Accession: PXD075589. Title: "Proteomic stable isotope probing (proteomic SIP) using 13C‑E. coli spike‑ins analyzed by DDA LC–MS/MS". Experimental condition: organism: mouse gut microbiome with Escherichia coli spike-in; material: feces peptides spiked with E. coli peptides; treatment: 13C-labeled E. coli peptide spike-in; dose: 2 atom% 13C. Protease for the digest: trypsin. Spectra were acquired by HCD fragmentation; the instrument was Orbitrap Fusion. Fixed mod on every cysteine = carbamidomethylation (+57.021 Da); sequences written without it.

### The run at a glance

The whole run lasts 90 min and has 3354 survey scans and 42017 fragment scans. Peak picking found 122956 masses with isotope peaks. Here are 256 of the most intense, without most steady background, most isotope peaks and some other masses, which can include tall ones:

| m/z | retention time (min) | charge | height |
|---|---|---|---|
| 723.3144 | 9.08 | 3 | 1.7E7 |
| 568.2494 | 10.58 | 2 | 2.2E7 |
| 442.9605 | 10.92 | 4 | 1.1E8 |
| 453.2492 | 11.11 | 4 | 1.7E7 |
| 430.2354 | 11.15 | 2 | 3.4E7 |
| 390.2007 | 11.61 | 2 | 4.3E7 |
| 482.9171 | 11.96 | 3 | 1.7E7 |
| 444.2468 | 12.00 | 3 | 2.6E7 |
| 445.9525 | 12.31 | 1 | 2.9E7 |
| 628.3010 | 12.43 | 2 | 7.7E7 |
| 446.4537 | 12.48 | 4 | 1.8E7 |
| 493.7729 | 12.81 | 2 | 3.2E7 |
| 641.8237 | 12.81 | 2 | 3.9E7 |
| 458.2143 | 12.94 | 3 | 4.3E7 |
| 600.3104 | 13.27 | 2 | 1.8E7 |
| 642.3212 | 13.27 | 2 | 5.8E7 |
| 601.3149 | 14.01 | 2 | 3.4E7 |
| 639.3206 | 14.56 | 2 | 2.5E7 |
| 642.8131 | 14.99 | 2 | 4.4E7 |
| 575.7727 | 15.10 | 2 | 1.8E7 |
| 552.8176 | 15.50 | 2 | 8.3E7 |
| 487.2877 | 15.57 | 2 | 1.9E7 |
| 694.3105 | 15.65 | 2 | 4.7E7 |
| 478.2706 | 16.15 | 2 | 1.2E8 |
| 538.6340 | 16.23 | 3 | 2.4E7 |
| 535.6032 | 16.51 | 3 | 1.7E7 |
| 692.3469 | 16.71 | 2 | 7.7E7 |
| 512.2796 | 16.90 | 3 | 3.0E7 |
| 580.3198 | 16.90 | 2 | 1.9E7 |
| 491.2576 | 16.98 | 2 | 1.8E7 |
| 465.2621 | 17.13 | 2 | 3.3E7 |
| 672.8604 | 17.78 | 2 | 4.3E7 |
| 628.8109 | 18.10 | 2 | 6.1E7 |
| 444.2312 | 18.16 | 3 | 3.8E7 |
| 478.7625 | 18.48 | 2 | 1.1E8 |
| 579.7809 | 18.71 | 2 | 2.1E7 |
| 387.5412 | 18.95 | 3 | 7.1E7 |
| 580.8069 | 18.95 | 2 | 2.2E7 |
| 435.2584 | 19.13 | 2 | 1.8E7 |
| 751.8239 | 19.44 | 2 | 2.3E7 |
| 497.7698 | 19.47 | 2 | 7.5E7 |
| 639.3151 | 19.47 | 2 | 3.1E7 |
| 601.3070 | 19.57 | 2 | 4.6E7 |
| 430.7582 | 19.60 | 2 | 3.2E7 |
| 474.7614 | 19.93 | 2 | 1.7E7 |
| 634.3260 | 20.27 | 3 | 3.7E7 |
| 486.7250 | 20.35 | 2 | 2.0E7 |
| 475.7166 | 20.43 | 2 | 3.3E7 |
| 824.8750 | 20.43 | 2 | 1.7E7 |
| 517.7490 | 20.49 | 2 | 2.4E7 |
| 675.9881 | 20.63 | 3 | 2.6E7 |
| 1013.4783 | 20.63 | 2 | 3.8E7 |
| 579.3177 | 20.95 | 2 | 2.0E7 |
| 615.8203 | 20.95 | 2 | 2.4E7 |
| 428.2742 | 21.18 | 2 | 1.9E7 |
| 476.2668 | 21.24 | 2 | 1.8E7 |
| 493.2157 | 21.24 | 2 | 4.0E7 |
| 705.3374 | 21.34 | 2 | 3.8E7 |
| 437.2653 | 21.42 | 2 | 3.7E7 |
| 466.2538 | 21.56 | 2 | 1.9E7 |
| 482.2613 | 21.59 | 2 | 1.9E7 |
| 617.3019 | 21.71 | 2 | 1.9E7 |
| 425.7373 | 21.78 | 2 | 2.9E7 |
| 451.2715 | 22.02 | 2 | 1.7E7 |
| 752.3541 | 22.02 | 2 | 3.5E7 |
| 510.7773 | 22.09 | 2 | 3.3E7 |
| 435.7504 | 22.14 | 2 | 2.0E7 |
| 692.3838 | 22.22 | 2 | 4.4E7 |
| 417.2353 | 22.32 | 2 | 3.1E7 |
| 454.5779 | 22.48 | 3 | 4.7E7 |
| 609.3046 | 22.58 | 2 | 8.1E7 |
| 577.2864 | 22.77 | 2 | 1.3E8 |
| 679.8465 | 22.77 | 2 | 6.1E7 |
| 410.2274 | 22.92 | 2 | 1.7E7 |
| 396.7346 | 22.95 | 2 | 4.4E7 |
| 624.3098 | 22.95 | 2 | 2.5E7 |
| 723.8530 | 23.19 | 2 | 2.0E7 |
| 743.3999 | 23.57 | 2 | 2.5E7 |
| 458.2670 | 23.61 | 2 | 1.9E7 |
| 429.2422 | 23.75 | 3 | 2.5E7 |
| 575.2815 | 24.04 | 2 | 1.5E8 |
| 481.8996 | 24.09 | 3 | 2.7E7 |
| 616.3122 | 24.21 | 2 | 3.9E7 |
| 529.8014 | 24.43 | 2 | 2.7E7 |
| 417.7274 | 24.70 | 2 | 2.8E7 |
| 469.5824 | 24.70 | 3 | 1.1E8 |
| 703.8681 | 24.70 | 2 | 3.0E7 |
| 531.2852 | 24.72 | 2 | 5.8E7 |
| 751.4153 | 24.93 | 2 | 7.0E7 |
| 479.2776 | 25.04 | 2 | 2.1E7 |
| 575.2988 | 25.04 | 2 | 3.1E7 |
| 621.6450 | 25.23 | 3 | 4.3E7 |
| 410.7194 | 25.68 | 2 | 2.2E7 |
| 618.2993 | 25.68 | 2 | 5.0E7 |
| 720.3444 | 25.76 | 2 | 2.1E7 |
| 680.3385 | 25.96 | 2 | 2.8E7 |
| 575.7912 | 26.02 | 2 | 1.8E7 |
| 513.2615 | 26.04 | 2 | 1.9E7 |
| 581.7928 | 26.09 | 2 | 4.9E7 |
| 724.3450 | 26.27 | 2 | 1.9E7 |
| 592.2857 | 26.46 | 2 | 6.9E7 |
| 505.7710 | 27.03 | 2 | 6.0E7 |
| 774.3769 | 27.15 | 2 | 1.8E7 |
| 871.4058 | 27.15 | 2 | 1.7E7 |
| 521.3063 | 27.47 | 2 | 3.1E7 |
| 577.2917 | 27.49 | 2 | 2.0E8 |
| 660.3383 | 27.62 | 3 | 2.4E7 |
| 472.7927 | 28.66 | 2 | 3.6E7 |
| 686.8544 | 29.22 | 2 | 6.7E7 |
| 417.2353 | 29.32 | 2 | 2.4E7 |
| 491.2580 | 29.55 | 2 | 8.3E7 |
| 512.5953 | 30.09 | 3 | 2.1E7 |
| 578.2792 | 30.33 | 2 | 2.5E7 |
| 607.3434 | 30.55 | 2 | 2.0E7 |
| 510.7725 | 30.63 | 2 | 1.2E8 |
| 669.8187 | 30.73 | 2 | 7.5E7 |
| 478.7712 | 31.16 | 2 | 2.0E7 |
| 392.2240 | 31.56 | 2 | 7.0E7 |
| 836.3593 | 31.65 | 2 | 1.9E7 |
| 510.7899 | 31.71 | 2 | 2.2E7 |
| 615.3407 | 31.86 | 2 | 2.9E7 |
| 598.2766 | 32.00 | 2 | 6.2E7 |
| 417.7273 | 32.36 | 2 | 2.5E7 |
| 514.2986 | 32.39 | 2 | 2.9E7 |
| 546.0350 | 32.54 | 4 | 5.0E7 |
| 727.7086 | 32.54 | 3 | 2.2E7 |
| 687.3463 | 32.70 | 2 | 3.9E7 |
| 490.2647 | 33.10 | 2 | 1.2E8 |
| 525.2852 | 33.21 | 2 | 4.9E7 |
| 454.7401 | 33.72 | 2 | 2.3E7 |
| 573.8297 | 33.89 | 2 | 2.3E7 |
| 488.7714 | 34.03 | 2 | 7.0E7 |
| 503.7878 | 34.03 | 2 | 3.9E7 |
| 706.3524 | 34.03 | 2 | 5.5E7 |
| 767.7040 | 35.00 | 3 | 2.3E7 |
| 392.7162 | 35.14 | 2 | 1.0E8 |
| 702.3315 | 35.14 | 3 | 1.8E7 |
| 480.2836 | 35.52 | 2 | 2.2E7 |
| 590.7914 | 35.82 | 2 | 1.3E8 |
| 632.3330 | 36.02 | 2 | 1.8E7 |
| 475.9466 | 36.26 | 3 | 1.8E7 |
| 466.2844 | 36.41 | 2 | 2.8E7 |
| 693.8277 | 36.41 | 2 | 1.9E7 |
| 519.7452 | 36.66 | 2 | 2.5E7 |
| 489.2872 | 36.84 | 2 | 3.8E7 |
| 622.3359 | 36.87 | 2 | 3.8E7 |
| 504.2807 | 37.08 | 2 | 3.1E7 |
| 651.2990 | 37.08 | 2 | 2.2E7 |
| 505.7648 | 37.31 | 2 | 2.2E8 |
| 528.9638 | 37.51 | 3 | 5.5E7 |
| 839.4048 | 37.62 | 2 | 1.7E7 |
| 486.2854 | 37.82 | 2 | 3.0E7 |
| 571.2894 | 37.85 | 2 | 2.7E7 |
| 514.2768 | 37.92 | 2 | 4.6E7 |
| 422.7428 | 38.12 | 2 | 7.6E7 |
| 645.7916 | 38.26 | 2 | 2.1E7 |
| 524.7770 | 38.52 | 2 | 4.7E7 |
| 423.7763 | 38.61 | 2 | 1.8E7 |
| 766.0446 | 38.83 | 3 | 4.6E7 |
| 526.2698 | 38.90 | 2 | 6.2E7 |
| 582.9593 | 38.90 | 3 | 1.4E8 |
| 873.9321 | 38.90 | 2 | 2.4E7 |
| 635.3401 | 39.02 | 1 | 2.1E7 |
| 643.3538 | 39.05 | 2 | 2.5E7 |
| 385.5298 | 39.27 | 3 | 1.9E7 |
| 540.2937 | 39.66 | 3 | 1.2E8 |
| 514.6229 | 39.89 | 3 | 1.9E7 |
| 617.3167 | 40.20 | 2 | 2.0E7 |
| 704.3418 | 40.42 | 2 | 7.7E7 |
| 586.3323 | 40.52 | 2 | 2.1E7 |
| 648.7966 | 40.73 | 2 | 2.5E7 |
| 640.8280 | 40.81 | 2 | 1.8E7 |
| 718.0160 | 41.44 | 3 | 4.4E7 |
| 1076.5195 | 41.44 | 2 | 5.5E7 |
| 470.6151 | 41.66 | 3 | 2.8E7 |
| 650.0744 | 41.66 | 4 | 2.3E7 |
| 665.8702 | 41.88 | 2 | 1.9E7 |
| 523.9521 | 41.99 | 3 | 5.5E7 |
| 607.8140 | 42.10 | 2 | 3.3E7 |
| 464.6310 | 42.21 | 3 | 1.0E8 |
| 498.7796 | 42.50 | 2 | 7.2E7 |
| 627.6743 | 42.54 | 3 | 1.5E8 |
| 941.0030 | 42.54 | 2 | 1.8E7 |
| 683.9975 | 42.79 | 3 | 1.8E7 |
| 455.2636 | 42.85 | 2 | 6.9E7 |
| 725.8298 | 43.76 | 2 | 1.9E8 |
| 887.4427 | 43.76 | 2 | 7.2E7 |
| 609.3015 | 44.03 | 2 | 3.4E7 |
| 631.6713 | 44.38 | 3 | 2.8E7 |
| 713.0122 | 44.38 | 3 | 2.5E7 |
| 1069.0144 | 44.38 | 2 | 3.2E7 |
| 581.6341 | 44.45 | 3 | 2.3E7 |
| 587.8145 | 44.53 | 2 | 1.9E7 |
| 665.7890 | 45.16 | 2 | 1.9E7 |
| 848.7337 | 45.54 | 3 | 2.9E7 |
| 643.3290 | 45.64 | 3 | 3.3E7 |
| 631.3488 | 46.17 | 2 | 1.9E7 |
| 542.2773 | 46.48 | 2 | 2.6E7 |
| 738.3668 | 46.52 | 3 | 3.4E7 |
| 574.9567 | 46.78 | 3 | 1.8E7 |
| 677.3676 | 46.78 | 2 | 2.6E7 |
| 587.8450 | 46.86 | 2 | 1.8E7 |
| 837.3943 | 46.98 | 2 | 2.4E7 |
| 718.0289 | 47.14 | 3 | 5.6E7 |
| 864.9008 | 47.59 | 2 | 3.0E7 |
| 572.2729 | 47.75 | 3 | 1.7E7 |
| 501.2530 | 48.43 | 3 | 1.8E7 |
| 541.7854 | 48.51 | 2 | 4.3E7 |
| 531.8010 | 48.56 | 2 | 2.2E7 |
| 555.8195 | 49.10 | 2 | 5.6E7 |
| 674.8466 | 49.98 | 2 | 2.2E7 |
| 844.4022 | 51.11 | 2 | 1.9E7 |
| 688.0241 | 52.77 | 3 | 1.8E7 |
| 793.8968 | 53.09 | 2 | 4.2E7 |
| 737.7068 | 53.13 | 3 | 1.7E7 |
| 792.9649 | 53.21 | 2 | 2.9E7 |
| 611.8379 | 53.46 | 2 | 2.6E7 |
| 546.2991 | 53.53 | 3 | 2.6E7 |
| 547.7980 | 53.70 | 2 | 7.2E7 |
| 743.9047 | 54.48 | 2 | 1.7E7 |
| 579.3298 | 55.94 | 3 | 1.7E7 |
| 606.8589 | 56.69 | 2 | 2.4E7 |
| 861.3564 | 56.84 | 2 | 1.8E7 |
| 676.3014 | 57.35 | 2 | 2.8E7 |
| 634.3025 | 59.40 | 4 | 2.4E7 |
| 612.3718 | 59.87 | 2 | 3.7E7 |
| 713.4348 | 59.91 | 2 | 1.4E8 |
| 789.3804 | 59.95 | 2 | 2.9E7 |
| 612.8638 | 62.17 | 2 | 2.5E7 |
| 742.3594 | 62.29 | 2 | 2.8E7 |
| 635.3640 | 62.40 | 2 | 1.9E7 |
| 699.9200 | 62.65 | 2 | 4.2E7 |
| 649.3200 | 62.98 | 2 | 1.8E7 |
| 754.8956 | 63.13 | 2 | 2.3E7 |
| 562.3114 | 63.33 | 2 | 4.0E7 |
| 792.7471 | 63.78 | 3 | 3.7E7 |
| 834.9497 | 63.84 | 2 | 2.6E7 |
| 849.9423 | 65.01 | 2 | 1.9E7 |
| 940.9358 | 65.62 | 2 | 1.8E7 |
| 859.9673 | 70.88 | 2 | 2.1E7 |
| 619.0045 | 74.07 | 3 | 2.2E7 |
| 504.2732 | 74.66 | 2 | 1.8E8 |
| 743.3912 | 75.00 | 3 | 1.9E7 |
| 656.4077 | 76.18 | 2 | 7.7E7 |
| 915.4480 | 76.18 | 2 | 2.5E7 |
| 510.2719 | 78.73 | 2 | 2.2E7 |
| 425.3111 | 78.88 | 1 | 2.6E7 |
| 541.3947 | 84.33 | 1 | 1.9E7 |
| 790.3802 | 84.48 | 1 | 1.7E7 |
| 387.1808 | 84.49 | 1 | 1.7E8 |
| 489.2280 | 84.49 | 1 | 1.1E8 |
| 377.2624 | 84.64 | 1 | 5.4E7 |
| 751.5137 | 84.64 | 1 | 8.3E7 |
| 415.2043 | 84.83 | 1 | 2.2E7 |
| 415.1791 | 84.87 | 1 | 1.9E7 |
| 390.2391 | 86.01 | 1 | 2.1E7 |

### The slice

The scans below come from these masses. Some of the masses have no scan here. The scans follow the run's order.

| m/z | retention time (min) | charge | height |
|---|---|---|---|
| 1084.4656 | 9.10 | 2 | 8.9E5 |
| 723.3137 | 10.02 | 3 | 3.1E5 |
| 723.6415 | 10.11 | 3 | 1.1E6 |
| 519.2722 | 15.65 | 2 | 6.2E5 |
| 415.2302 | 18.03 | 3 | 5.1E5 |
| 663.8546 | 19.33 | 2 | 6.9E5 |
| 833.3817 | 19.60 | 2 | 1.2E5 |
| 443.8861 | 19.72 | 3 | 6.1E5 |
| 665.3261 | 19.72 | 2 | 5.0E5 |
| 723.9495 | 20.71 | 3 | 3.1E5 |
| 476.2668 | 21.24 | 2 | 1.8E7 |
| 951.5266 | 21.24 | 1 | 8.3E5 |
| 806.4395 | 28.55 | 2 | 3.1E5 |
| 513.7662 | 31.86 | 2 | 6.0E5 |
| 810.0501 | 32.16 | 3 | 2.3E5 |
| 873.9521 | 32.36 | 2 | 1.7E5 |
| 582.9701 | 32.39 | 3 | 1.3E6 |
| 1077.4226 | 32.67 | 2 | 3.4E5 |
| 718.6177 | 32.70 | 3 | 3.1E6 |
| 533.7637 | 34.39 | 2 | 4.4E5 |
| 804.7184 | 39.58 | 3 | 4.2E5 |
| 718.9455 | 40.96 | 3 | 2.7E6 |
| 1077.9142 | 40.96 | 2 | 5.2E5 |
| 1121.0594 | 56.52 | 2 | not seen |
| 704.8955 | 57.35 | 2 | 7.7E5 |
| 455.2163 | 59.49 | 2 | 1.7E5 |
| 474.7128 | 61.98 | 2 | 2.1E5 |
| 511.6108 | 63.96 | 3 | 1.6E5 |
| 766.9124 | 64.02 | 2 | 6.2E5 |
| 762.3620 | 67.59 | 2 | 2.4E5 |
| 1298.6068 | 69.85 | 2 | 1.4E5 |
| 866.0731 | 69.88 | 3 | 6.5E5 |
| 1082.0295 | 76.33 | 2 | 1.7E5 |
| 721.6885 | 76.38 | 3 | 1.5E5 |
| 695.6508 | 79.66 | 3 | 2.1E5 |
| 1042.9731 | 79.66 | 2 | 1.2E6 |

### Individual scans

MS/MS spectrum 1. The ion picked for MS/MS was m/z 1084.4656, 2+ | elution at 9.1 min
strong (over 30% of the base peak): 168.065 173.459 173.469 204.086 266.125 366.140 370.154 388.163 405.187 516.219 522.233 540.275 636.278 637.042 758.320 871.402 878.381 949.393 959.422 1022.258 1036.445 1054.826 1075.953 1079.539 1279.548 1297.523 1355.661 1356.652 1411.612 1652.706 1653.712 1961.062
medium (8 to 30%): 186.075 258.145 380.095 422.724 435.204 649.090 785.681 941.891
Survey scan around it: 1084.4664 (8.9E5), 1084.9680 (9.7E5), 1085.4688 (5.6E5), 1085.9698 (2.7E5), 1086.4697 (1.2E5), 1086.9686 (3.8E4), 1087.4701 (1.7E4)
Likeliest peptide: YSHQGGQITCSANQNSCQK (prob. 99%)
What each peak is:
258.145  y_2-NH3
370.154  b_3-H2O
388.163  b_3
435.204  y_3
516.219  b_4
522.233  y_4
636.278  y_5
758.320  b_7
871.402  b_8
878.381  y_7
959.422  y_17 2+
1036.445  y_9
1075.953  precursor-NH3 2+
1297.523  y_11
1652.706  y_15
1653.712  y_15 isotope

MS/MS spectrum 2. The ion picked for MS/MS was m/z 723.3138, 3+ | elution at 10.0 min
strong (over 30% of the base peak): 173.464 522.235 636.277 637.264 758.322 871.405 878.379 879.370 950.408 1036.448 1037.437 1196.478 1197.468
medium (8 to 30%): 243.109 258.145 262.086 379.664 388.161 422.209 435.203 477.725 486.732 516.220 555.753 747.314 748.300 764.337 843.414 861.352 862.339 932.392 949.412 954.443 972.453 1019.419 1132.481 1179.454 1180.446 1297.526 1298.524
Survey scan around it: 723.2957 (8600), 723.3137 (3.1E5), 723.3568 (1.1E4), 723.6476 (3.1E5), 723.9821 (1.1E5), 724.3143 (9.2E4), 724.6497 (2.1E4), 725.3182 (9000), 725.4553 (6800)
The same neutral mass as scan 1, at another charge. The peaks in common include scan 1's b_7, b_8, y_3, y_4, y_5, y_7, y_9 and y_11.
Likeliest peptide: YSHQGGQITCSANQNSCQK (prob. 99%)
What each peak is:
243.109  internal NQ
258.145  y_2-NH3
262.086  internal TC
379.664  b_7 2+
388.161  b_3
435.203  y_3
477.725  b_9-H2O 2+
486.732  b_9 2+
516.220  b_4
522.235  y_4
636.277  y_5
637.264  b_12-NH3 2+
747.314  y_6-NH3
758.322  b_7
764.337  y_6
843.414  a_8
861.352  y_7-NH3
871.405  b_8
878.379  y_7
932.392  y_8-NH3
949.412  y_8
950.408  y_17-H2O 2+
954.443  b_9-H2O
972.453  b_9
1019.419  y_9-NH3
1036.448  y_9
1132.481  b_10
1179.454  y_10-NH3
1196.478  y_10
1297.526  y_11

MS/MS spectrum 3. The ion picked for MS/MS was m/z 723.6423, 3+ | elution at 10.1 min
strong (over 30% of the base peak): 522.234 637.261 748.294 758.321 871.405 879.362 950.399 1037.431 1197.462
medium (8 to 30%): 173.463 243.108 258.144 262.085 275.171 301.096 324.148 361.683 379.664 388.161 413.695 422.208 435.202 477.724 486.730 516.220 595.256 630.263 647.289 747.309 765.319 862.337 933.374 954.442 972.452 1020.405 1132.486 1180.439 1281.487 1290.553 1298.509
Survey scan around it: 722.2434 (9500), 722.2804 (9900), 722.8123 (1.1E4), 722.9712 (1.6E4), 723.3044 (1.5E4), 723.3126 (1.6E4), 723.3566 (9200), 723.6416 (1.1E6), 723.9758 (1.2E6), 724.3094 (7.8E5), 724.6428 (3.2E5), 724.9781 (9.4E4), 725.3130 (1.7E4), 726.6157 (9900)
Against scan 2, this peptide measures about 0.99 Da heavier. The peaks in common include scan 2's b_7, b_7 2+, b_8, b_9, b_9 2+, b_10, y_3 and y_4. Shifted by that mass: that scan's y_5 to 637.261, y_6 to 765.319, y_7 to 879.362, y_8 to 950.399, y_9 to 1037.431.
Likeliest peptide: YSHQGGQITCSANQN(+0.98)SCQK (prob. 99%)
What each peak is:
243.108  internal NQ
258.144  y_2-NH3
262.085  internal TC
275.171  y_2
379.664  b_7 2+
388.161  b_3
435.202  y_3
477.724  b_9-H2O 2+
486.730  b_9 2+
516.220  b_4
522.234  y_4
630.263  b_6
637.261  y_5
747.309  y_6-H2O
748.294  y_6-NH3
758.321  b_7
765.319  y_6
862.337  y_7-NH3
871.405  b_8
879.362  y_7
933.374  y_8-NH3
950.399  y_8
954.442  b_9-H2O
972.452  b_9
1020.405  y_9-NH3
1037.431  y_9
1132.486  b_10
1180.439  y_10-NH3
1197.462  y_10
1281.487  y_11-NH3
1290.553  b_12
1298.509  y_11

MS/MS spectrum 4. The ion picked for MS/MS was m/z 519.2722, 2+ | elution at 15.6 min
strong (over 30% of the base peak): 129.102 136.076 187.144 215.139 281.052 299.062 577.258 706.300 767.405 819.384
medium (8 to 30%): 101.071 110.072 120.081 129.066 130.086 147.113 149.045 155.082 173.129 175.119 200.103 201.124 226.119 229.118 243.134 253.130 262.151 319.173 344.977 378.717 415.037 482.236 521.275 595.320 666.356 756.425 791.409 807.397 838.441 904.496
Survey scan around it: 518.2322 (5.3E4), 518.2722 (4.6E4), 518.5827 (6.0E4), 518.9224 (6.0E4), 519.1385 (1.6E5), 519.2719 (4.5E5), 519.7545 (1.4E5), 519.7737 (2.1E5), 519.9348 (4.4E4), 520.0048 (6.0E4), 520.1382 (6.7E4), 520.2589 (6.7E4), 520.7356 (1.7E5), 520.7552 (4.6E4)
Likeliest peptide: GAAATALYGSR (prob. 99%)
What each peak is:
101.071  a_2
129.066  b_2
136.076  imm Y
175.119  y_1
200.103  b_3
253.130  b_4-H2O
262.151  y_2
319.173  y_3
482.236  y_4
595.320  y_5
666.356  y_6
767.405  y_7
838.441  y_8

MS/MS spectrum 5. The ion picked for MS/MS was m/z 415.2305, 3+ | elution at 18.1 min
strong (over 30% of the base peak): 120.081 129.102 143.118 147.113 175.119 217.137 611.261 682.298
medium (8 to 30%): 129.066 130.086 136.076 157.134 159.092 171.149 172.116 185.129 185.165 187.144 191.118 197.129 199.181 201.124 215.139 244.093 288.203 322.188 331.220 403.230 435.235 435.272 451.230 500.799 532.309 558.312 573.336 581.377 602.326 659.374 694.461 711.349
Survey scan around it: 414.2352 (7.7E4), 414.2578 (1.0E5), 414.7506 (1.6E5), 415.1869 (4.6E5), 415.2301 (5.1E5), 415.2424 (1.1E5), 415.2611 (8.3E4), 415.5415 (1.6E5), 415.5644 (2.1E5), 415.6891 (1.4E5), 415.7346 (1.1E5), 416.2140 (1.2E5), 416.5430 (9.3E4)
Likeliest peptide: GADGAVLLTDRR (prob. 90%)
What each peak is:
129.066  b_2
175.119  y_1
244.093  b_3
331.220  y_2
500.799  y_9 2+
558.312  y_10 2+

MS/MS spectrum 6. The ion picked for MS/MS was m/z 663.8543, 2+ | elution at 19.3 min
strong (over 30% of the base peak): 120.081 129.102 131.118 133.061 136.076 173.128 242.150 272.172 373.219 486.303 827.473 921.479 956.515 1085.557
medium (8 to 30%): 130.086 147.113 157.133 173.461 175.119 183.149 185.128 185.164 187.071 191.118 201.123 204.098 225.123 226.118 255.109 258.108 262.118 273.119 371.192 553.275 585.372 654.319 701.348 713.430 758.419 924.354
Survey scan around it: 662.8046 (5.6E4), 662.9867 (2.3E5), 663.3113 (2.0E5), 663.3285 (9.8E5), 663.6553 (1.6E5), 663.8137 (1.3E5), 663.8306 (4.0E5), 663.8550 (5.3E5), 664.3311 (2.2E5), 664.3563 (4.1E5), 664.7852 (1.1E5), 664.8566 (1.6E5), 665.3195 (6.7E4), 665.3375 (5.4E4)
Likeliest peptide: LQEENQVITPR (prob. 99%)
What each peak is:
175.119  y_1
225.123  b_2-NH3
242.150  b_2
258.108  internal QE
272.172  y_2
371.192  b_3
373.219  y_3
486.303  y_4
585.372  y_5
713.430  y_6
827.473  y_7
956.515  y_8
1085.557  y_9

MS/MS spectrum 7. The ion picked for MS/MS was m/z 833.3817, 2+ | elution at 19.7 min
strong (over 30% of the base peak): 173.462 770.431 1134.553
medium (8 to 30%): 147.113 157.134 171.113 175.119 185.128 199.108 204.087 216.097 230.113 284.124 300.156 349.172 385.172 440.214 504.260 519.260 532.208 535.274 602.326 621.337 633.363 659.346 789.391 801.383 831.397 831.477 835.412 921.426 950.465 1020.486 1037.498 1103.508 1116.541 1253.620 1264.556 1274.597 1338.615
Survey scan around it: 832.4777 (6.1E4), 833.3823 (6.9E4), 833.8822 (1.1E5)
Likeliest peptide: TPEGM(+15.99)PSGSFGPTTAGR (prob. 99%)
What each peak is:
171.113  a_2
175.119  y_1
199.108  b_2
230.113  internal TAG
284.124  internal PEG
300.156  a_3
385.172  b_4
519.260  y_11 2+
532.208  b_5
602.326  y_6
659.346  y_7
789.391  y_8-NH3
801.383  precursor-CH4SO 2+
950.465  y_10
1037.498  y_11
1116.541  y_12-H2O
1134.553  y_12
1264.556  y_13-NH3
1338.615  y_14

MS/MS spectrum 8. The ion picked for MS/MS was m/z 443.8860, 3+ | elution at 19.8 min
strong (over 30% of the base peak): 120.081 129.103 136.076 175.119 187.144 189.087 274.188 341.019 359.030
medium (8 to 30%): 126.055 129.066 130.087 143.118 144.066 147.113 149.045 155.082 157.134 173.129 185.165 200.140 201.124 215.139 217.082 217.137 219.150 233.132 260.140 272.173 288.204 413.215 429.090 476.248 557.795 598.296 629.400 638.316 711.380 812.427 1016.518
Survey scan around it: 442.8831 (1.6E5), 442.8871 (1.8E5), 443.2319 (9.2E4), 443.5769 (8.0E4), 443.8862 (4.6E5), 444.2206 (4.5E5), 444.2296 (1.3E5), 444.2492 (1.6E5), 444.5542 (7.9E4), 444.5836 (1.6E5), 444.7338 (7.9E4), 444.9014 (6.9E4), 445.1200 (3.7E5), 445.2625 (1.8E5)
Likeliest peptide: DTPGFTIGQHEK (prob. 99%)
What each peak is:
120.081  imm F
129.103  y_1-H2O
130.087  y_1-NH3
147.113  y_1
189.087  a_2
217.082  b_2
413.215  y_3
598.296  y_5
711.380  y_6
812.427  y_7
1016.518  y_9

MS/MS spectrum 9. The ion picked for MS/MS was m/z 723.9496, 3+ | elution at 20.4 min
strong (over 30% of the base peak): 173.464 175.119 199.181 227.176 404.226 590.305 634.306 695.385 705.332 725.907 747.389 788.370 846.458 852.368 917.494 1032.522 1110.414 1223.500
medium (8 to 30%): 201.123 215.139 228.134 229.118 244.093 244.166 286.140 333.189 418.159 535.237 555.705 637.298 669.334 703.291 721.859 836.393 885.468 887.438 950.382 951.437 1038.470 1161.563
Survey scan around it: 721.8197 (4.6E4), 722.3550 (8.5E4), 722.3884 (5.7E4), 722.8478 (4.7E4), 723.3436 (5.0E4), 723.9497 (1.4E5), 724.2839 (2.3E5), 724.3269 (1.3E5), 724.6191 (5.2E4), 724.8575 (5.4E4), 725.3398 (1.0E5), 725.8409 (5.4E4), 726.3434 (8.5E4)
Likeliest peptide: NGNTCHCQCSVM(+15.99)DWASAR (prob. 90%)
What each peak is:
175.119  y_1
333.189  y_3
404.226  y_4
590.305  y_5
705.332  y_6
788.370  y_7-CH4SO
852.368  y_7
887.438  y_8-CH4SO
951.437  y_8
1038.470  y_9

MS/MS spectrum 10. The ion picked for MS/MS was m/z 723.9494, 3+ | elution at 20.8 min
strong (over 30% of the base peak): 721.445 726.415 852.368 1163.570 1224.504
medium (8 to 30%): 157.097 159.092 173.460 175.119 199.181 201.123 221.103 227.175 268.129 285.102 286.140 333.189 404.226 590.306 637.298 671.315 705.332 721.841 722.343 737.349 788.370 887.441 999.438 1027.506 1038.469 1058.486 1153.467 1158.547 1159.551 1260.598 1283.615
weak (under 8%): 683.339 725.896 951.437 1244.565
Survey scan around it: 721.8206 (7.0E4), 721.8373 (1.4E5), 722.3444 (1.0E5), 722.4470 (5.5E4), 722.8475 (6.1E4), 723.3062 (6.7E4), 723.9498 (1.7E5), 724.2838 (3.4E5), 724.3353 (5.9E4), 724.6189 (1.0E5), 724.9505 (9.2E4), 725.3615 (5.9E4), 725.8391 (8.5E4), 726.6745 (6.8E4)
The same precursor as scan 9 and at about the same time. Recurring here: that scan's y_1, y_3, y_4, y_5, y_6, y_7, y_8 and y_9.
Likeliest peptide: NGNTCHCQCSVM(+15.99)DWASAR (prob. 90%)
What each peak is:
159.092  imm W
175.119  y_1
333.189  y_3
404.226  y_4
590.306  y_5
705.332  y_6
788.370  y_7-CH4SO
852.368  y_7
887.441  y_8-CH4SO
951.437  y_8
1038.469  y_9

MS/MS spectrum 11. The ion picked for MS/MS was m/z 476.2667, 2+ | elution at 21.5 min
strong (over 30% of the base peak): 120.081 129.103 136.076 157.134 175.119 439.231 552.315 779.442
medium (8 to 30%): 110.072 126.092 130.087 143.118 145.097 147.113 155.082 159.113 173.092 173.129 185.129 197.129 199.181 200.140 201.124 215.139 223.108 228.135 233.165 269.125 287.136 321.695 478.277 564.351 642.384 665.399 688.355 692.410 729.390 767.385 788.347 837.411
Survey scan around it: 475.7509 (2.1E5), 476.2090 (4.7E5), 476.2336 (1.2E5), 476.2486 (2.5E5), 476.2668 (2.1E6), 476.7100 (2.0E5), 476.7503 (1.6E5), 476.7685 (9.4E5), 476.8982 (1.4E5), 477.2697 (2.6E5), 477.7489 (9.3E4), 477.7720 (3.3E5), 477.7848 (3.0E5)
Likeliest peptide: ATNLLYTR (prob. 85%)
What each peak is:
136.076  imm Y
145.097  a_2
155.082  b_2-H2O
173.092  b_2
175.119  y_1
200.140  internal NL-CO
228.135  internal NL
269.125  b_3-H2O
287.136  b_3
439.231  y_3
552.315  y_4
665.399  y_5
779.442  y_6

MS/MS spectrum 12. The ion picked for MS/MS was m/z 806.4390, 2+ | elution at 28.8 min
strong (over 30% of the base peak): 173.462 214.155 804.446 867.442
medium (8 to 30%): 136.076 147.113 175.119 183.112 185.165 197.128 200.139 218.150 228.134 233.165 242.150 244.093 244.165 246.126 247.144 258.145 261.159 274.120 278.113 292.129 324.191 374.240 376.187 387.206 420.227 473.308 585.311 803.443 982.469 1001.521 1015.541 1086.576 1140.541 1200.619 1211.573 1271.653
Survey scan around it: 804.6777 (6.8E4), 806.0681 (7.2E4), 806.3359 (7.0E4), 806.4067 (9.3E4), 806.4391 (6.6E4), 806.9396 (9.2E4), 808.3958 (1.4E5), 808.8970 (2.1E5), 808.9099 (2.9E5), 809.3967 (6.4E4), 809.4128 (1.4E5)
Likeliest peptide: QIVANAGEEGAVVVQK (prob. 99%)
What each peak is:
147.113  y_1
214.155  a_2
228.134  internal GAV
242.150  b_2
258.145  y_2-NH3
324.191  b_3-NH3
374.240  y_3
473.308  y_4
1015.541  y_10
1086.576  y_11
1200.619  y_12
1271.653  y_13

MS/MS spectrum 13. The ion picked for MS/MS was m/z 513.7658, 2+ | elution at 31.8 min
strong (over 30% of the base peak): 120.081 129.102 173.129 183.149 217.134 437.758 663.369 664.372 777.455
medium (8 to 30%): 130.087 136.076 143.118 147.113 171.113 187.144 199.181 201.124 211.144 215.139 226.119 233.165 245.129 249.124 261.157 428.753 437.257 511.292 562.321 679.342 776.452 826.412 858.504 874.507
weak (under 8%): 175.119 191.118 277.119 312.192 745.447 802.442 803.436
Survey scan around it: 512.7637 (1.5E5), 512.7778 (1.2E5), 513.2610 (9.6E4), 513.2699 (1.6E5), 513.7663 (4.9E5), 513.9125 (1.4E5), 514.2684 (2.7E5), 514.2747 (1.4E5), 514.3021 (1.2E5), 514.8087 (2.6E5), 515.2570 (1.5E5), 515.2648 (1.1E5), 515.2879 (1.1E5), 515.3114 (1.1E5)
Likeliest peptide: SLFPNTYGK (prob. 60%)
What each peak is:
120.081  imm F
129.102  y_1-H2O
130.087  y_1-NH3
136.076  imm Y
147.113  y_1
173.129  a_2
201.124  b_2
679.342  y_6
826.412  y_7

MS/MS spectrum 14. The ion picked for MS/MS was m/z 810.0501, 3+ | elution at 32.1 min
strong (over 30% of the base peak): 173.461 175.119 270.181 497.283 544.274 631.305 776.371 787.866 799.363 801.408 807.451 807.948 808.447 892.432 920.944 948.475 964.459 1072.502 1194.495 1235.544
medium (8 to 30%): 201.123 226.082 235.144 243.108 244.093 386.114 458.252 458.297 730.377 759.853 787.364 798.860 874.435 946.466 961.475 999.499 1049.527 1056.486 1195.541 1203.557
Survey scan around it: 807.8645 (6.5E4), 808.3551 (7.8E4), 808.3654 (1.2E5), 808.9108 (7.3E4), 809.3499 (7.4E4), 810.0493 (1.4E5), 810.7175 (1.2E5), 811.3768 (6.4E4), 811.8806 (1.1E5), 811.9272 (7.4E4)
Likeliest peptide: GVENTSGPLGQGHTM(+15.99)AVGCAIAER (prob. 90%)
What each peak is:
175.119  y_1
776.371  y_7
787.364  y_15 2+
787.866  y_15 2+ isotope
892.432  y_17 2+
920.944  y_18 2+
964.459  y_19 2+

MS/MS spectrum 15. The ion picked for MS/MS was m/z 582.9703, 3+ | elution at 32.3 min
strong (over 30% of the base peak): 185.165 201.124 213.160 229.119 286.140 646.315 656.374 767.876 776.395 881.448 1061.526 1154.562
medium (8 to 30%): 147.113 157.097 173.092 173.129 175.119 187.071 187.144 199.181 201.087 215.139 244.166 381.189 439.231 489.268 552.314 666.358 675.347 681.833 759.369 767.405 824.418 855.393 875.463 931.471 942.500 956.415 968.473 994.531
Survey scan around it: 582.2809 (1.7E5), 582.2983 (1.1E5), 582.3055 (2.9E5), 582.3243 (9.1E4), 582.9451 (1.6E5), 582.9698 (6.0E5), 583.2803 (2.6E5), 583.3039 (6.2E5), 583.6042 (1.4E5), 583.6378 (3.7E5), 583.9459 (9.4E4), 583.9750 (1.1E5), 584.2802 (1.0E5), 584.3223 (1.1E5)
Likeliest peptide: VLTAAHCINTNLTYR (prob. 99%)
What each peak is:
173.092  internal TA
175.119  y_1
185.165  a_2
187.144  internal LT-CO
213.160  b_2
215.139  internal LT
381.189  internal TAAH
439.231  y_3
552.314  y_4
646.315  y_10 2+
666.358  y_5
681.833  y_11 2+
759.369  y_13-NH3 2+
767.405  y_6
767.876  y_13 2+
824.418  y_14 2+
881.448  y_7
994.531  y_8
1154.562  y_9

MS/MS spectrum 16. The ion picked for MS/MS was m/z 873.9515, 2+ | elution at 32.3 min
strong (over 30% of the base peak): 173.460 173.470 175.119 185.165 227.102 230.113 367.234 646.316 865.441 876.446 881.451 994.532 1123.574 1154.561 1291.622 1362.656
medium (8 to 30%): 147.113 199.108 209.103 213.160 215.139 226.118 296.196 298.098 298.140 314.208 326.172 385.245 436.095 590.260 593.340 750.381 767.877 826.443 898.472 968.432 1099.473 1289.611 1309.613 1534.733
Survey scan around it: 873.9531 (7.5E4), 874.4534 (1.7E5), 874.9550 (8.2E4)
The same neutral mass as scan 15, at another charge and at about the same time. Shared peaks include scan 15's b_2, y_1, y_7, y_8, y_9, y_10 2+ and y_13 2+.
Likeliest peptide: VLTAAHCINTNLTYR (prob. 99%)
What each peak is:
175.119  y_1
185.165  a_2
209.103  internal AH
213.160  b_2
215.139  internal LT
296.196  b_3-H2O
298.098  internal HC
314.208  b_3
367.234  b_4-H2O
385.245  b_4
593.340  b_6
646.316  y_10 2+
750.381  y_6-NH3
767.877  y_13 2+
865.441  precursor-NH3 2+
881.451  y_7
994.532  y_8
1154.561  y_9
1291.622  y_10
1362.656  y_11
1534.733  y_13

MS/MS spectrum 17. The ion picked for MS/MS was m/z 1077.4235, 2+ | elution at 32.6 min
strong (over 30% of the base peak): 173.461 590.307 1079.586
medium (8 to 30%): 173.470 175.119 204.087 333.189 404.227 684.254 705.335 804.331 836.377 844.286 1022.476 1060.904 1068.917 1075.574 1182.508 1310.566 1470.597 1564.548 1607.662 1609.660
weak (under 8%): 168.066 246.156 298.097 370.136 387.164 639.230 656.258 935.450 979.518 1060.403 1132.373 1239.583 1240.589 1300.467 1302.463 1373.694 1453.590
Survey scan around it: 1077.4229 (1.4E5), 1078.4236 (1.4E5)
Relative to scan 10, this peptide measures about 15.99 Da lighter. Recurring here: that scan's y_1, y_3, y_4, y_5 and y_6. Moved by the same mass: that scan's y_7 to 836.377, y_8 to 935.450, y_9 to 1022.476.
Likeliest peptide: NGNTCHCQCSVMDWASAR (prob. 99%)
What each peak is:
175.119  y_1
246.156  y_2
298.097  internal CH
333.189  y_3
370.136  b_4-NH3
387.164  b_4
404.227  y_4
590.307  y_5
656.258  a_6
684.254  b_6
705.335  y_6
804.331  y_13 2+
836.377  y_7
844.286  b_7
935.450  y_8
1022.476  y_9
1068.917  precursor-NH3 2+
1132.373  b_9
1182.508  y_10
1300.467  b_11-H2O
1310.566  y_11
1470.597  y_12
1564.548  b_13
1607.662  y_13

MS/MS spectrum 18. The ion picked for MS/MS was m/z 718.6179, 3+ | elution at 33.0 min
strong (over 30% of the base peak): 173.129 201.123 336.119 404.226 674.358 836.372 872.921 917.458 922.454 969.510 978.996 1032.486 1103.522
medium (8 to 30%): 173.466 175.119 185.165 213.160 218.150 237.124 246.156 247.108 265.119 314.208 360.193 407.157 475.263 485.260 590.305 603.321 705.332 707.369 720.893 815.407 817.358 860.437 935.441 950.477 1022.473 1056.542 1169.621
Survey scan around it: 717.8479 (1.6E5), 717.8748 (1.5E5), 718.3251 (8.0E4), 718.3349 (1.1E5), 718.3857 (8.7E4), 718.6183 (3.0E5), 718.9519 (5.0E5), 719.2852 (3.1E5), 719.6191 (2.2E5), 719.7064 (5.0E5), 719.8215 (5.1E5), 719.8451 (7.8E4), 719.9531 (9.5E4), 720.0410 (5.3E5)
The same neutral mass as scan 17, at another charge and at about the same time. Recurring here: scan 17's y_1, y_2, y_4, y_5, y_6, y_7, y_8 and y_9.
Likeliest peptide: NGNTCHCQCSVMDWASAR (prob. 90%)
What each peak is:
175.119  y_1
246.156  y_2
404.226  y_4
590.305  y_5
705.332  y_6
836.372  y_7
935.441  y_8
1022.473  y_9

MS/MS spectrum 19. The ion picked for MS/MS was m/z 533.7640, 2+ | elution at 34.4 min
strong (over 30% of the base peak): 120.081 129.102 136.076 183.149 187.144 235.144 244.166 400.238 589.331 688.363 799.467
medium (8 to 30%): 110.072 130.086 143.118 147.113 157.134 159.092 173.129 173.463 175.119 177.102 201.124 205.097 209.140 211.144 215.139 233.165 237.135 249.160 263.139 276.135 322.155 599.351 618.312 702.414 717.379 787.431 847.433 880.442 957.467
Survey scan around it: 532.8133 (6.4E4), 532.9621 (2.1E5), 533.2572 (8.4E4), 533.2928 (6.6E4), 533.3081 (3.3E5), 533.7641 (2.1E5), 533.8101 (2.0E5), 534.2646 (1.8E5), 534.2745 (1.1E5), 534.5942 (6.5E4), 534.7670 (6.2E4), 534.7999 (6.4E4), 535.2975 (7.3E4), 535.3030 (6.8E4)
Likeliest peptide: WYVVDAEGK (prob. 75%); or WYVVDAADK (prob. 10%)
What each peak is for the leading candidate:
129.102  y_1-H2O
130.086  y_1-NH3
136.076  imm Y
147.113  y_1
159.092  imm W
322.155  a_2
618.312  y_6
717.379  y_7
880.442  y_8

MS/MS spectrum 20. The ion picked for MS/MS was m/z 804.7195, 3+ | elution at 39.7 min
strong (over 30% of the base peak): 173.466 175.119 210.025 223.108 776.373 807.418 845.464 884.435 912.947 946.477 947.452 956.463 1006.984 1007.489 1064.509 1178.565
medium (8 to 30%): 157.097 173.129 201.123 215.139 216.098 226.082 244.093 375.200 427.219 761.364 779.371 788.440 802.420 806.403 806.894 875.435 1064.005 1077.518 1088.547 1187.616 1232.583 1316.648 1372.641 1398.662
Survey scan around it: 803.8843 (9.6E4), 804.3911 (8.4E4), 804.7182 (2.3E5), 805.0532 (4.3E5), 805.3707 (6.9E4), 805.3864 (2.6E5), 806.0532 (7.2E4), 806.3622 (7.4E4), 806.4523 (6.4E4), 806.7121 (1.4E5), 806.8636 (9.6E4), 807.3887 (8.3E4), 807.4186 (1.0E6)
Relative to scan 14, this peptide measures about 15.99 Da lighter. The peaks in common include that scan's y_1 and y_7. Shifted by that mass, divided by the ion's charge: that scan's y_15 2+ to 779.371, y_17 2+ to 884.435, y_18 2+ to 912.947, y_19 2+ to 956.463.
Likeliest peptide: GVENTSGPLGQGHTMAVGCAIAER (prob. 99%)
What each peak is:
157.097  b_2
175.119  y_1
216.098  internal NT
226.082  internal EN-H2O
244.093  internal EN
375.200  y_3
776.373  y_7
779.371  y_15 2+
875.435  y_8
884.435  y_17 2+
912.947  y_18 2+
946.477  y_9
947.452  y_19-H2O 2+
956.463  y_19 2+
1006.984  y_20 2+
1007.489  y_20 2+ isotope
1064.005  y_21 2+
1064.509  y_21 2+ isotope
1077.518  y_10
1178.565  y_11
1372.641  y_13

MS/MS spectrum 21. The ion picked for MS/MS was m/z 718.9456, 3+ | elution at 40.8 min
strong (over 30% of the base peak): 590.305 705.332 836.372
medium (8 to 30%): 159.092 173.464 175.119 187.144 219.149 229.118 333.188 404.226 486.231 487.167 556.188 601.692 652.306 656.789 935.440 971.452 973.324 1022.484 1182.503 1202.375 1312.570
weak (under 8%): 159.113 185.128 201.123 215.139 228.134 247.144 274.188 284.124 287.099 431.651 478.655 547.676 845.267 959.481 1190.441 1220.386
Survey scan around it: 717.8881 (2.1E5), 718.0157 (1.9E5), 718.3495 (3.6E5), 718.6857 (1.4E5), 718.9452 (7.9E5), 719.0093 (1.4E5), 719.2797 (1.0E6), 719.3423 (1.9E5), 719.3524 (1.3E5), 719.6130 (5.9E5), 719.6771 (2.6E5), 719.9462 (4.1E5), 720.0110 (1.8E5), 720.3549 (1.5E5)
Relative to scan 17, this peptide measures about 0.98 Da heavier. Shared peaks include scan 17's y_1, y_3, y_4, y_5, y_6, y_7, y_8 and y_10. Shifted by that mass: that scan's b_7 to 845.267.
Likeliest peptide: N(+0.98)GNTCHCQCSVMDWASAR (prob. 90%); or NGN(+0.98)TCHCQCSVMDWASAR (prob. 5%)
What each peak is for the leading candidate:
159.092  imm W
175.119  y_1
287.099  b_3
333.188  y_3
404.226  y_4
478.655  b_8-NH3 2+
487.167  b_8 2+
590.305  y_5
601.692  b_10-H2O 2+
705.332  y_6
836.372  y_7
845.267  b_7
935.440  y_8
973.324  b_8
1182.503  y_10
1202.375  b_10-H2O
1220.386  b_10

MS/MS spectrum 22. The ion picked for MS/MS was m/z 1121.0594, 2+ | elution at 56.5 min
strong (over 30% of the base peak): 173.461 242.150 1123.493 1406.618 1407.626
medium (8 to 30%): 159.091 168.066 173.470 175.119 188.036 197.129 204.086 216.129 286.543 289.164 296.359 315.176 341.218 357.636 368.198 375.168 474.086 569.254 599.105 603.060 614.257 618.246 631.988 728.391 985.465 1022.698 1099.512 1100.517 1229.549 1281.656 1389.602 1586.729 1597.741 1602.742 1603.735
Likeliest peptide: no reliable match

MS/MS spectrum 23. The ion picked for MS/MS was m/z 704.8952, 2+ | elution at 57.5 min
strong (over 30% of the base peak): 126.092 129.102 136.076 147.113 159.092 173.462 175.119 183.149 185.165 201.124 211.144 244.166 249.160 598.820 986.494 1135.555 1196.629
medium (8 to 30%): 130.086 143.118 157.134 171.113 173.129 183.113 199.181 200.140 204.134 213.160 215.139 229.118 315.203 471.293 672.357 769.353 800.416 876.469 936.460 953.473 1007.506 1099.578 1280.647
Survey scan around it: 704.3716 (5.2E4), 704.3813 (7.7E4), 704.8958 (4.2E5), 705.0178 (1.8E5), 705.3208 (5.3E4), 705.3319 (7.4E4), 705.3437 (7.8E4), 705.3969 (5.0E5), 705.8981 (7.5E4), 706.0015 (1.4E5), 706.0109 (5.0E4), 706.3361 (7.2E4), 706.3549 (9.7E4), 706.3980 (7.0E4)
Likeliest peptide: VIPLWQDEIAPK (prob. 99%)
What each peak is:
129.102  y_1-H2O
130.086  y_1-NH3
147.113  y_1
159.092  imm W
183.149  internal IP-CO
185.165  a_2
211.144  internal IP
213.160  b_2
244.166  y_2
315.203  y_3
598.820  y_10 2+
672.357  y_6
769.353  internal PLWQDE
800.416  y_7
986.494  y_8
1099.578  y_9
1196.629  y_10

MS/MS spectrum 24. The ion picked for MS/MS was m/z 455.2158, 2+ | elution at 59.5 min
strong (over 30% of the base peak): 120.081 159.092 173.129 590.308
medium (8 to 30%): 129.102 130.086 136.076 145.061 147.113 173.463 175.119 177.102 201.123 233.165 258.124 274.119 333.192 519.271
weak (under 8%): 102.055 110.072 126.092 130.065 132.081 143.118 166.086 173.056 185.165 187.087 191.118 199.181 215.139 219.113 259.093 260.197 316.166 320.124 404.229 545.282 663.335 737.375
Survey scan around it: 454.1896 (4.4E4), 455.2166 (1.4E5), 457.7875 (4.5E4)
Likeliest peptide: DGFAWWK (prob. 90%)
What each peak is:
120.081  imm F
129.102  y_1-H2O
130.086  y_1-NH3
145.061  a_2
147.113  y_1
159.092  imm W
173.056  b_2
191.118  internal FA-CO
219.113  internal FA
258.124  internal AW
316.166  y_2-NH3
320.124  b_3
333.192  y_2
519.271  y_3
590.308  y_4
737.375  y_5

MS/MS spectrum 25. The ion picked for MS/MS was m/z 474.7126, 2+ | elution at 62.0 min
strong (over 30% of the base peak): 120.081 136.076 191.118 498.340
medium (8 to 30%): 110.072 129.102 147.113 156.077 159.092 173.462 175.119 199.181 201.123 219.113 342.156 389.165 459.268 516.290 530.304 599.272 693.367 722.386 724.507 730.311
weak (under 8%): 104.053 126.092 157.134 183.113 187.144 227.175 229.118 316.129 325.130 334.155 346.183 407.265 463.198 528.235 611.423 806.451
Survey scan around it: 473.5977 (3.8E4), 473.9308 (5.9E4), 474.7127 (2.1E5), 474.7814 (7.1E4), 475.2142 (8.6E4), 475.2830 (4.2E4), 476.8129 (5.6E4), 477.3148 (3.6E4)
Likeliest peptide: FAMAWWH (prob. 99%)
What each peak is:
104.053  imm M
110.072  imm H
120.081  imm F
156.077  y_1
159.092  imm W
191.118  a_2
219.113  b_2
342.156  y_2
389.165  internal MAW
528.235  y_3
599.272  y_4
730.311  y_5

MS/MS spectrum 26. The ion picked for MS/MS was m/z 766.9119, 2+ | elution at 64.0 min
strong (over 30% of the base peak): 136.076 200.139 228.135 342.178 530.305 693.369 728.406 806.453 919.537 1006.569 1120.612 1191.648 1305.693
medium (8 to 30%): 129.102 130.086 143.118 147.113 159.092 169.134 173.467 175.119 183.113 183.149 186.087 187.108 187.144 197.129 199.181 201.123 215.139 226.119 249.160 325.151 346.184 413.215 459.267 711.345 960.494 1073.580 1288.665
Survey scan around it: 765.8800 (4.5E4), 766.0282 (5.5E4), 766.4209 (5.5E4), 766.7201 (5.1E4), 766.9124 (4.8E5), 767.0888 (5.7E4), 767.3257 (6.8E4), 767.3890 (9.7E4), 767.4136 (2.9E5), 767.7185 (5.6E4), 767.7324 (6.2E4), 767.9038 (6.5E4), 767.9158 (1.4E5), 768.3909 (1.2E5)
Likeliest peptide: NLNANSIIYALNGR (prob. 99%)
What each peak is:
136.076  imm Y
175.119  y_1
183.113  internal SI-H2O
186.087  internal NA
200.139  a_2
201.123  internal SI
228.135  b_2
325.151  b_3-NH3
342.178  b_3
346.184  y_3
413.215  b_4
459.267  y_4
530.305  y_5
693.369  y_6
806.453  y_7
919.537  y_8
1006.569  y_9
1120.612  y_10
1191.648  y_11
1288.665  y_12-NH3
1305.693  y_12

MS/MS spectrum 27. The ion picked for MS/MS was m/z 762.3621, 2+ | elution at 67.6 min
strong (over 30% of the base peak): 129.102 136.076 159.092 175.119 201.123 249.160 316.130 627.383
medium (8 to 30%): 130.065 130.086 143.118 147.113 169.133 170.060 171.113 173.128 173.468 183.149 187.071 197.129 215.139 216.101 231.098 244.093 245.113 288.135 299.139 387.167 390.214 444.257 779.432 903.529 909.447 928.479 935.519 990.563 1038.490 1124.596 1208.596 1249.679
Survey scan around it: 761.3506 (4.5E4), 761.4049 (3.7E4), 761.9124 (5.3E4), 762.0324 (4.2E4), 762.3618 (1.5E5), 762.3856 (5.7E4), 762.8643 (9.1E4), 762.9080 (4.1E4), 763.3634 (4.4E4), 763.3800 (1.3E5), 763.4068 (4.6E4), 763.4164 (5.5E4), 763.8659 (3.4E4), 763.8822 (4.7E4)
Likeliest peptide: WEAVESAFVDGWK (prob. 99%)
What each peak is:
129.102  y_1-H2O
130.086  y_1-NH3
147.113  y_1
159.092  imm W
288.135  a_2
316.130  b_2
387.167  b_3
390.214  y_3
909.447  y_8
1038.490  y_9
1208.596  y_11

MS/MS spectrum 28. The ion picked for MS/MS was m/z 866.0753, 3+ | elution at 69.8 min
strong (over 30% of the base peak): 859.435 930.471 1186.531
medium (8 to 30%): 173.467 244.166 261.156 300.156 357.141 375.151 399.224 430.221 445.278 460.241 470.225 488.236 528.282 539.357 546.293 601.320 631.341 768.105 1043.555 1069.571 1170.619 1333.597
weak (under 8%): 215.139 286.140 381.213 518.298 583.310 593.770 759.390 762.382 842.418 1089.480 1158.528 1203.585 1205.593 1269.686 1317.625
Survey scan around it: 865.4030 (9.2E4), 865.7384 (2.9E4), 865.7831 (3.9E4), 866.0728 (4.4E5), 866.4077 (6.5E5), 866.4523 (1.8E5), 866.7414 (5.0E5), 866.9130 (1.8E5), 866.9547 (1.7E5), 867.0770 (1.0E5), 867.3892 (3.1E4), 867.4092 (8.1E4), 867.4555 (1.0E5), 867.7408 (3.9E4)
Likeliest peptide: ASDTIISAASCTTNCLAPMADALNK (prob. 99%)
What each peak is:
215.139  internal TI
261.156  y_2
300.156  internal DAL
357.141  b_4-H2O
375.151  b_4
430.221  y_8 2+
445.278  y_4
460.241  a_5
470.225  b_5-H2O
488.236  b_5
583.310  b_6-H2O
601.320  b_6
631.341  y_6
759.390  b_8
762.382  y_7
859.435  y_8
930.471  y_9
1043.555  y_10
1203.585  y_11
1317.625  y_12

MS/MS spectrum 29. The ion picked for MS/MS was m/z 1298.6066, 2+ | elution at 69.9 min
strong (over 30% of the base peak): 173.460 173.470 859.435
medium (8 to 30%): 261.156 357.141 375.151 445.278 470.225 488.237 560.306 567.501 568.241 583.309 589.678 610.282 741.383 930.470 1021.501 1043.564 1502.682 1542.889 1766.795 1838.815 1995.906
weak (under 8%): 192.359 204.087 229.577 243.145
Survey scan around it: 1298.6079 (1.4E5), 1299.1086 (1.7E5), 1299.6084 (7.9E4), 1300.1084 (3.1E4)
Same neutral mass as scan 28, in a different charge state and at about the same time. Recurring here: scan 28's b_4, b_5, y_2, y_4, y_8, y_9 and y_10.
Likeliest peptide: ASDTIISAASCTTNCLAPMADALNK (prob. 90%)
What each peak is:
243.145  y_2-H2O
261.156  y_2
357.141  b_4-H2O
375.151  b_4
445.278  y_4
470.225  b_5-H2O
488.237  b_5
560.306  y_5
583.309  b_6-H2O
741.383  b_8-H2O
859.435  y_8
930.470  y_9
1043.564  y_10
1766.795  y_16
1995.906  y_19

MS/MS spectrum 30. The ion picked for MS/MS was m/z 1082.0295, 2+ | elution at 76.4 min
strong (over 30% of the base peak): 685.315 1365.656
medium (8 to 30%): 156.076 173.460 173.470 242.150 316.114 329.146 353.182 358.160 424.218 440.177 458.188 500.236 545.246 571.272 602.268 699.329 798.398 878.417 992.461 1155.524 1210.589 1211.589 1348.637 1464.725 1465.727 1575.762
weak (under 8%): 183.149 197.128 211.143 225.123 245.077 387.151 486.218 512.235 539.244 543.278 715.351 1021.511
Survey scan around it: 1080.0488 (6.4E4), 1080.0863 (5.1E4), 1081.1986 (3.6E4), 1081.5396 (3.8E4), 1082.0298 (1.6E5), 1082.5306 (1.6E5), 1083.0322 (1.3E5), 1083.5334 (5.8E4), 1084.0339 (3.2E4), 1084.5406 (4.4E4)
Likeliest peptide: AAADELQVPLYNYLGGFNAH (prob. 99%)
What each peak is:
156.076  y_1
183.149  internal PL-CO
197.128  internal VP
211.143  internal PL
242.150  internal LQ
245.077  internal DE
316.114  internal ADE
329.146  b_4
358.160  internal DEL
387.151  internal AADE
440.177  b_5-H2O
458.188  b_5
486.218  internal DELQ
543.278  a_6
545.246  y_5
571.272  b_6
602.268  y_6
699.329  b_7
715.351  y_7
798.398  b_8
878.417  y_8
992.461  y_9
1155.524  y_10
1348.637  y_12-NH3
1365.656  y_12
1464.725  y_13
1465.727  y_13 isotope
1575.762  y_14-NH3

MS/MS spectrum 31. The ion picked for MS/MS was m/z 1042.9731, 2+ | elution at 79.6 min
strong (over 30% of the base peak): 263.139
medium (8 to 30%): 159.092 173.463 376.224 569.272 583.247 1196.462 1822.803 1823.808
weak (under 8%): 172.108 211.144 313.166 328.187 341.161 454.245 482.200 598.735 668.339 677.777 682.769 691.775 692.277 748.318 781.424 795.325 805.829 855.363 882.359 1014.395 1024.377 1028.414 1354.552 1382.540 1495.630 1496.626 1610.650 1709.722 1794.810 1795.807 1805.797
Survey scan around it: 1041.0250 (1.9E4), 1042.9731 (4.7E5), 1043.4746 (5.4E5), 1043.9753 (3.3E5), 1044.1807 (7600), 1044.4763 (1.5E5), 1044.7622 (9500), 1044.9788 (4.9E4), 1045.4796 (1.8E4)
Likeliest peptide: DQTHTPDSCPGWLDVLPF (prob. 99%)
What each peak is:
159.092  imm W
211.144  internal LP
263.139  y_2
328.187  internal LDV
341.161  internal PGW
376.224  y_3
454.245  internal PGWL
482.200  b_4
569.272  internal PGWLD
583.247  b_5
598.735  b_11 2+
668.339  internal PGWLDV
682.769  b_12-H2O 2+
691.775  b_12 2+
692.277  b_12 2+ isotope
748.318  b_13 2+
795.325  b_7
805.829  b_14 2+
855.363  b_15 2+
882.359  b_8
1024.377  b_9-H2O
1196.462  b_11
1354.552  a_12
1382.540  b_12
1495.630  b_13
1496.626  b_13 isotope
1610.650  b_14
1709.722  b_15
1794.810  a_16
1795.807  a_16 isotope
1822.803  b_16
1823.808  b_16 isotope

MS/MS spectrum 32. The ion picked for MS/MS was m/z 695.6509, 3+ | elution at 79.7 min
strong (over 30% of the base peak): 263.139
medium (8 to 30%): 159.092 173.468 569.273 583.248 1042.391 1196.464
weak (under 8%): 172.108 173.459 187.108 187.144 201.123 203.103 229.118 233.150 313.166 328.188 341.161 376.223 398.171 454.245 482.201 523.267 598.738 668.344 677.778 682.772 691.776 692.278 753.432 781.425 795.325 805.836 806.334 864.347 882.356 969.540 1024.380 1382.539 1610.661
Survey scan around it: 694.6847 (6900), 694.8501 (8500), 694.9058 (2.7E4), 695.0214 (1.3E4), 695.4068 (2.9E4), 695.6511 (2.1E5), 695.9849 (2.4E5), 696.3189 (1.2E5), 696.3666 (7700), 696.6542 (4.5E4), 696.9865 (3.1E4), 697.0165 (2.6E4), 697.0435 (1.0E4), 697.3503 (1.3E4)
Same neutral mass as scan 31, at another charge and at about the same time. Shared peaks include scan 31's b_11, b_11 2+, b_12, b_12 2+, b_14, b_14 2+, y_2 and y_3.
Likeliest peptide: DQTHTPDSCPGWLDVLPF (prob. 99%)
What each peak is:
159.092  imm W
201.123  internal LD-CO
229.118  internal LD
263.139  y_2
328.188  internal LDV
341.161  internal PGW
376.223  y_3
398.171  b_7 2+
454.245  internal PGWL
482.201  b_4
569.273  internal PGWLD
583.248  b_5
598.738  b_11 2+
668.344  internal PGWLDV
682.772  b_12-H2O 2+
691.776  b_12 2+
692.278  b_12 2+ isotope
795.325  b_7
805.836  b_14 2+
806.334  b_14 2+ isotope
864.347  b_8-H2O
882.356  b_8
1024.380  b_9-H2O
1042.391  b_9
1196.464  b_11
1382.539  b_12
1610.661  b_14

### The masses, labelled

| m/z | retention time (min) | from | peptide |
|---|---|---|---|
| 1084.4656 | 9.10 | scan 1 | YSHQGGQITCSANQNSCQK |
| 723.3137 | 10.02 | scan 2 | YSHQGGQITCSANQNSCQK |
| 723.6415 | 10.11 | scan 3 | YSHQGGQITCSANQN(+0.98)SCQK |
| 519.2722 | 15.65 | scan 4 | GAAATALYGSR |
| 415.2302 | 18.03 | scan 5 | GADGAVLLTDRR |
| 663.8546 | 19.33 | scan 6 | LQEENQVITPR |
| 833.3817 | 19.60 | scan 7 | TPEGM(+15.99)PSGSFGPTTAGR |
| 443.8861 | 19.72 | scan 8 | DTPGFTIGQHEK |
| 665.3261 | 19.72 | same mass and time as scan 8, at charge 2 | DTPGFTIGQHEK |
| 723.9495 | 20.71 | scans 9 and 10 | NGNTCHCQCSVM(+15.99)DWASAR |
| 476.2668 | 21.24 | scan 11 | ATNLLYTR |
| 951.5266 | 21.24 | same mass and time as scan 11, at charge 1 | ATNLLYTR |
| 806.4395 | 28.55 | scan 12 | QIVANAGEEGAVVVQK |
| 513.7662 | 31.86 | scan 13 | SLFPNTYGK (uncertain) |
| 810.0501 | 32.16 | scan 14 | GVENTSGPLGQGHTM(+15.99)AVGCAIAER |
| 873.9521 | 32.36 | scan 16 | VLTAAHCINTNLTYR |
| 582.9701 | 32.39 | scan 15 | VLTAAHCINTNLTYR |
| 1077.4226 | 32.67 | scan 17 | NGNTCHCQCSVMDWASAR |
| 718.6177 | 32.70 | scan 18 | NGNTCHCQCSVMDWASAR |
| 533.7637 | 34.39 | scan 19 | WYVVDAEGK (uncertain) |
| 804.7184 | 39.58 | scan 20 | GVENTSGPLGQGHTMAVGCAIAER |
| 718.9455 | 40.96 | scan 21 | N(+0.98)GNTCHCQCSVMDWASAR (site uncertain) |
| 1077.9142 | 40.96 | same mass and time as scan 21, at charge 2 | N(+0.98)GNTCHCQCSVMDWASAR (site uncertain) |
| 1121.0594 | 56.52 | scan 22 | unknown |
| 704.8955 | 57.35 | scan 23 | VIPLWQDEIAPK |
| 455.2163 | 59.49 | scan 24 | DGFAWWK |
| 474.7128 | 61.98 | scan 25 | FAMAWWH |
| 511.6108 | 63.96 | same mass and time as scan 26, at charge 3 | NLNANSIIYALNGR |
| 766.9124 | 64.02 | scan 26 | NLNANSIIYALNGR |
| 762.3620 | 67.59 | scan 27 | WEAVESAFVDGWK |
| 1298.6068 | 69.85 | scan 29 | ASDTIISAASCTTNCLAPMADALNK |
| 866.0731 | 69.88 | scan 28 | ASDTIISAASCTTNCLAPMADALNK |
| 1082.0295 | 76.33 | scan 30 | AAADELQVPLYNYLGGFNAH |
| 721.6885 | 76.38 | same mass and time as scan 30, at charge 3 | AAADELQVPLYNYLGGFNAH |
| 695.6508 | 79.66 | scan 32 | DQTHTPDSCPGWLDVLPF |
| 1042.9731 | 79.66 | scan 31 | DQTHTPDSCPGWLDVLPF |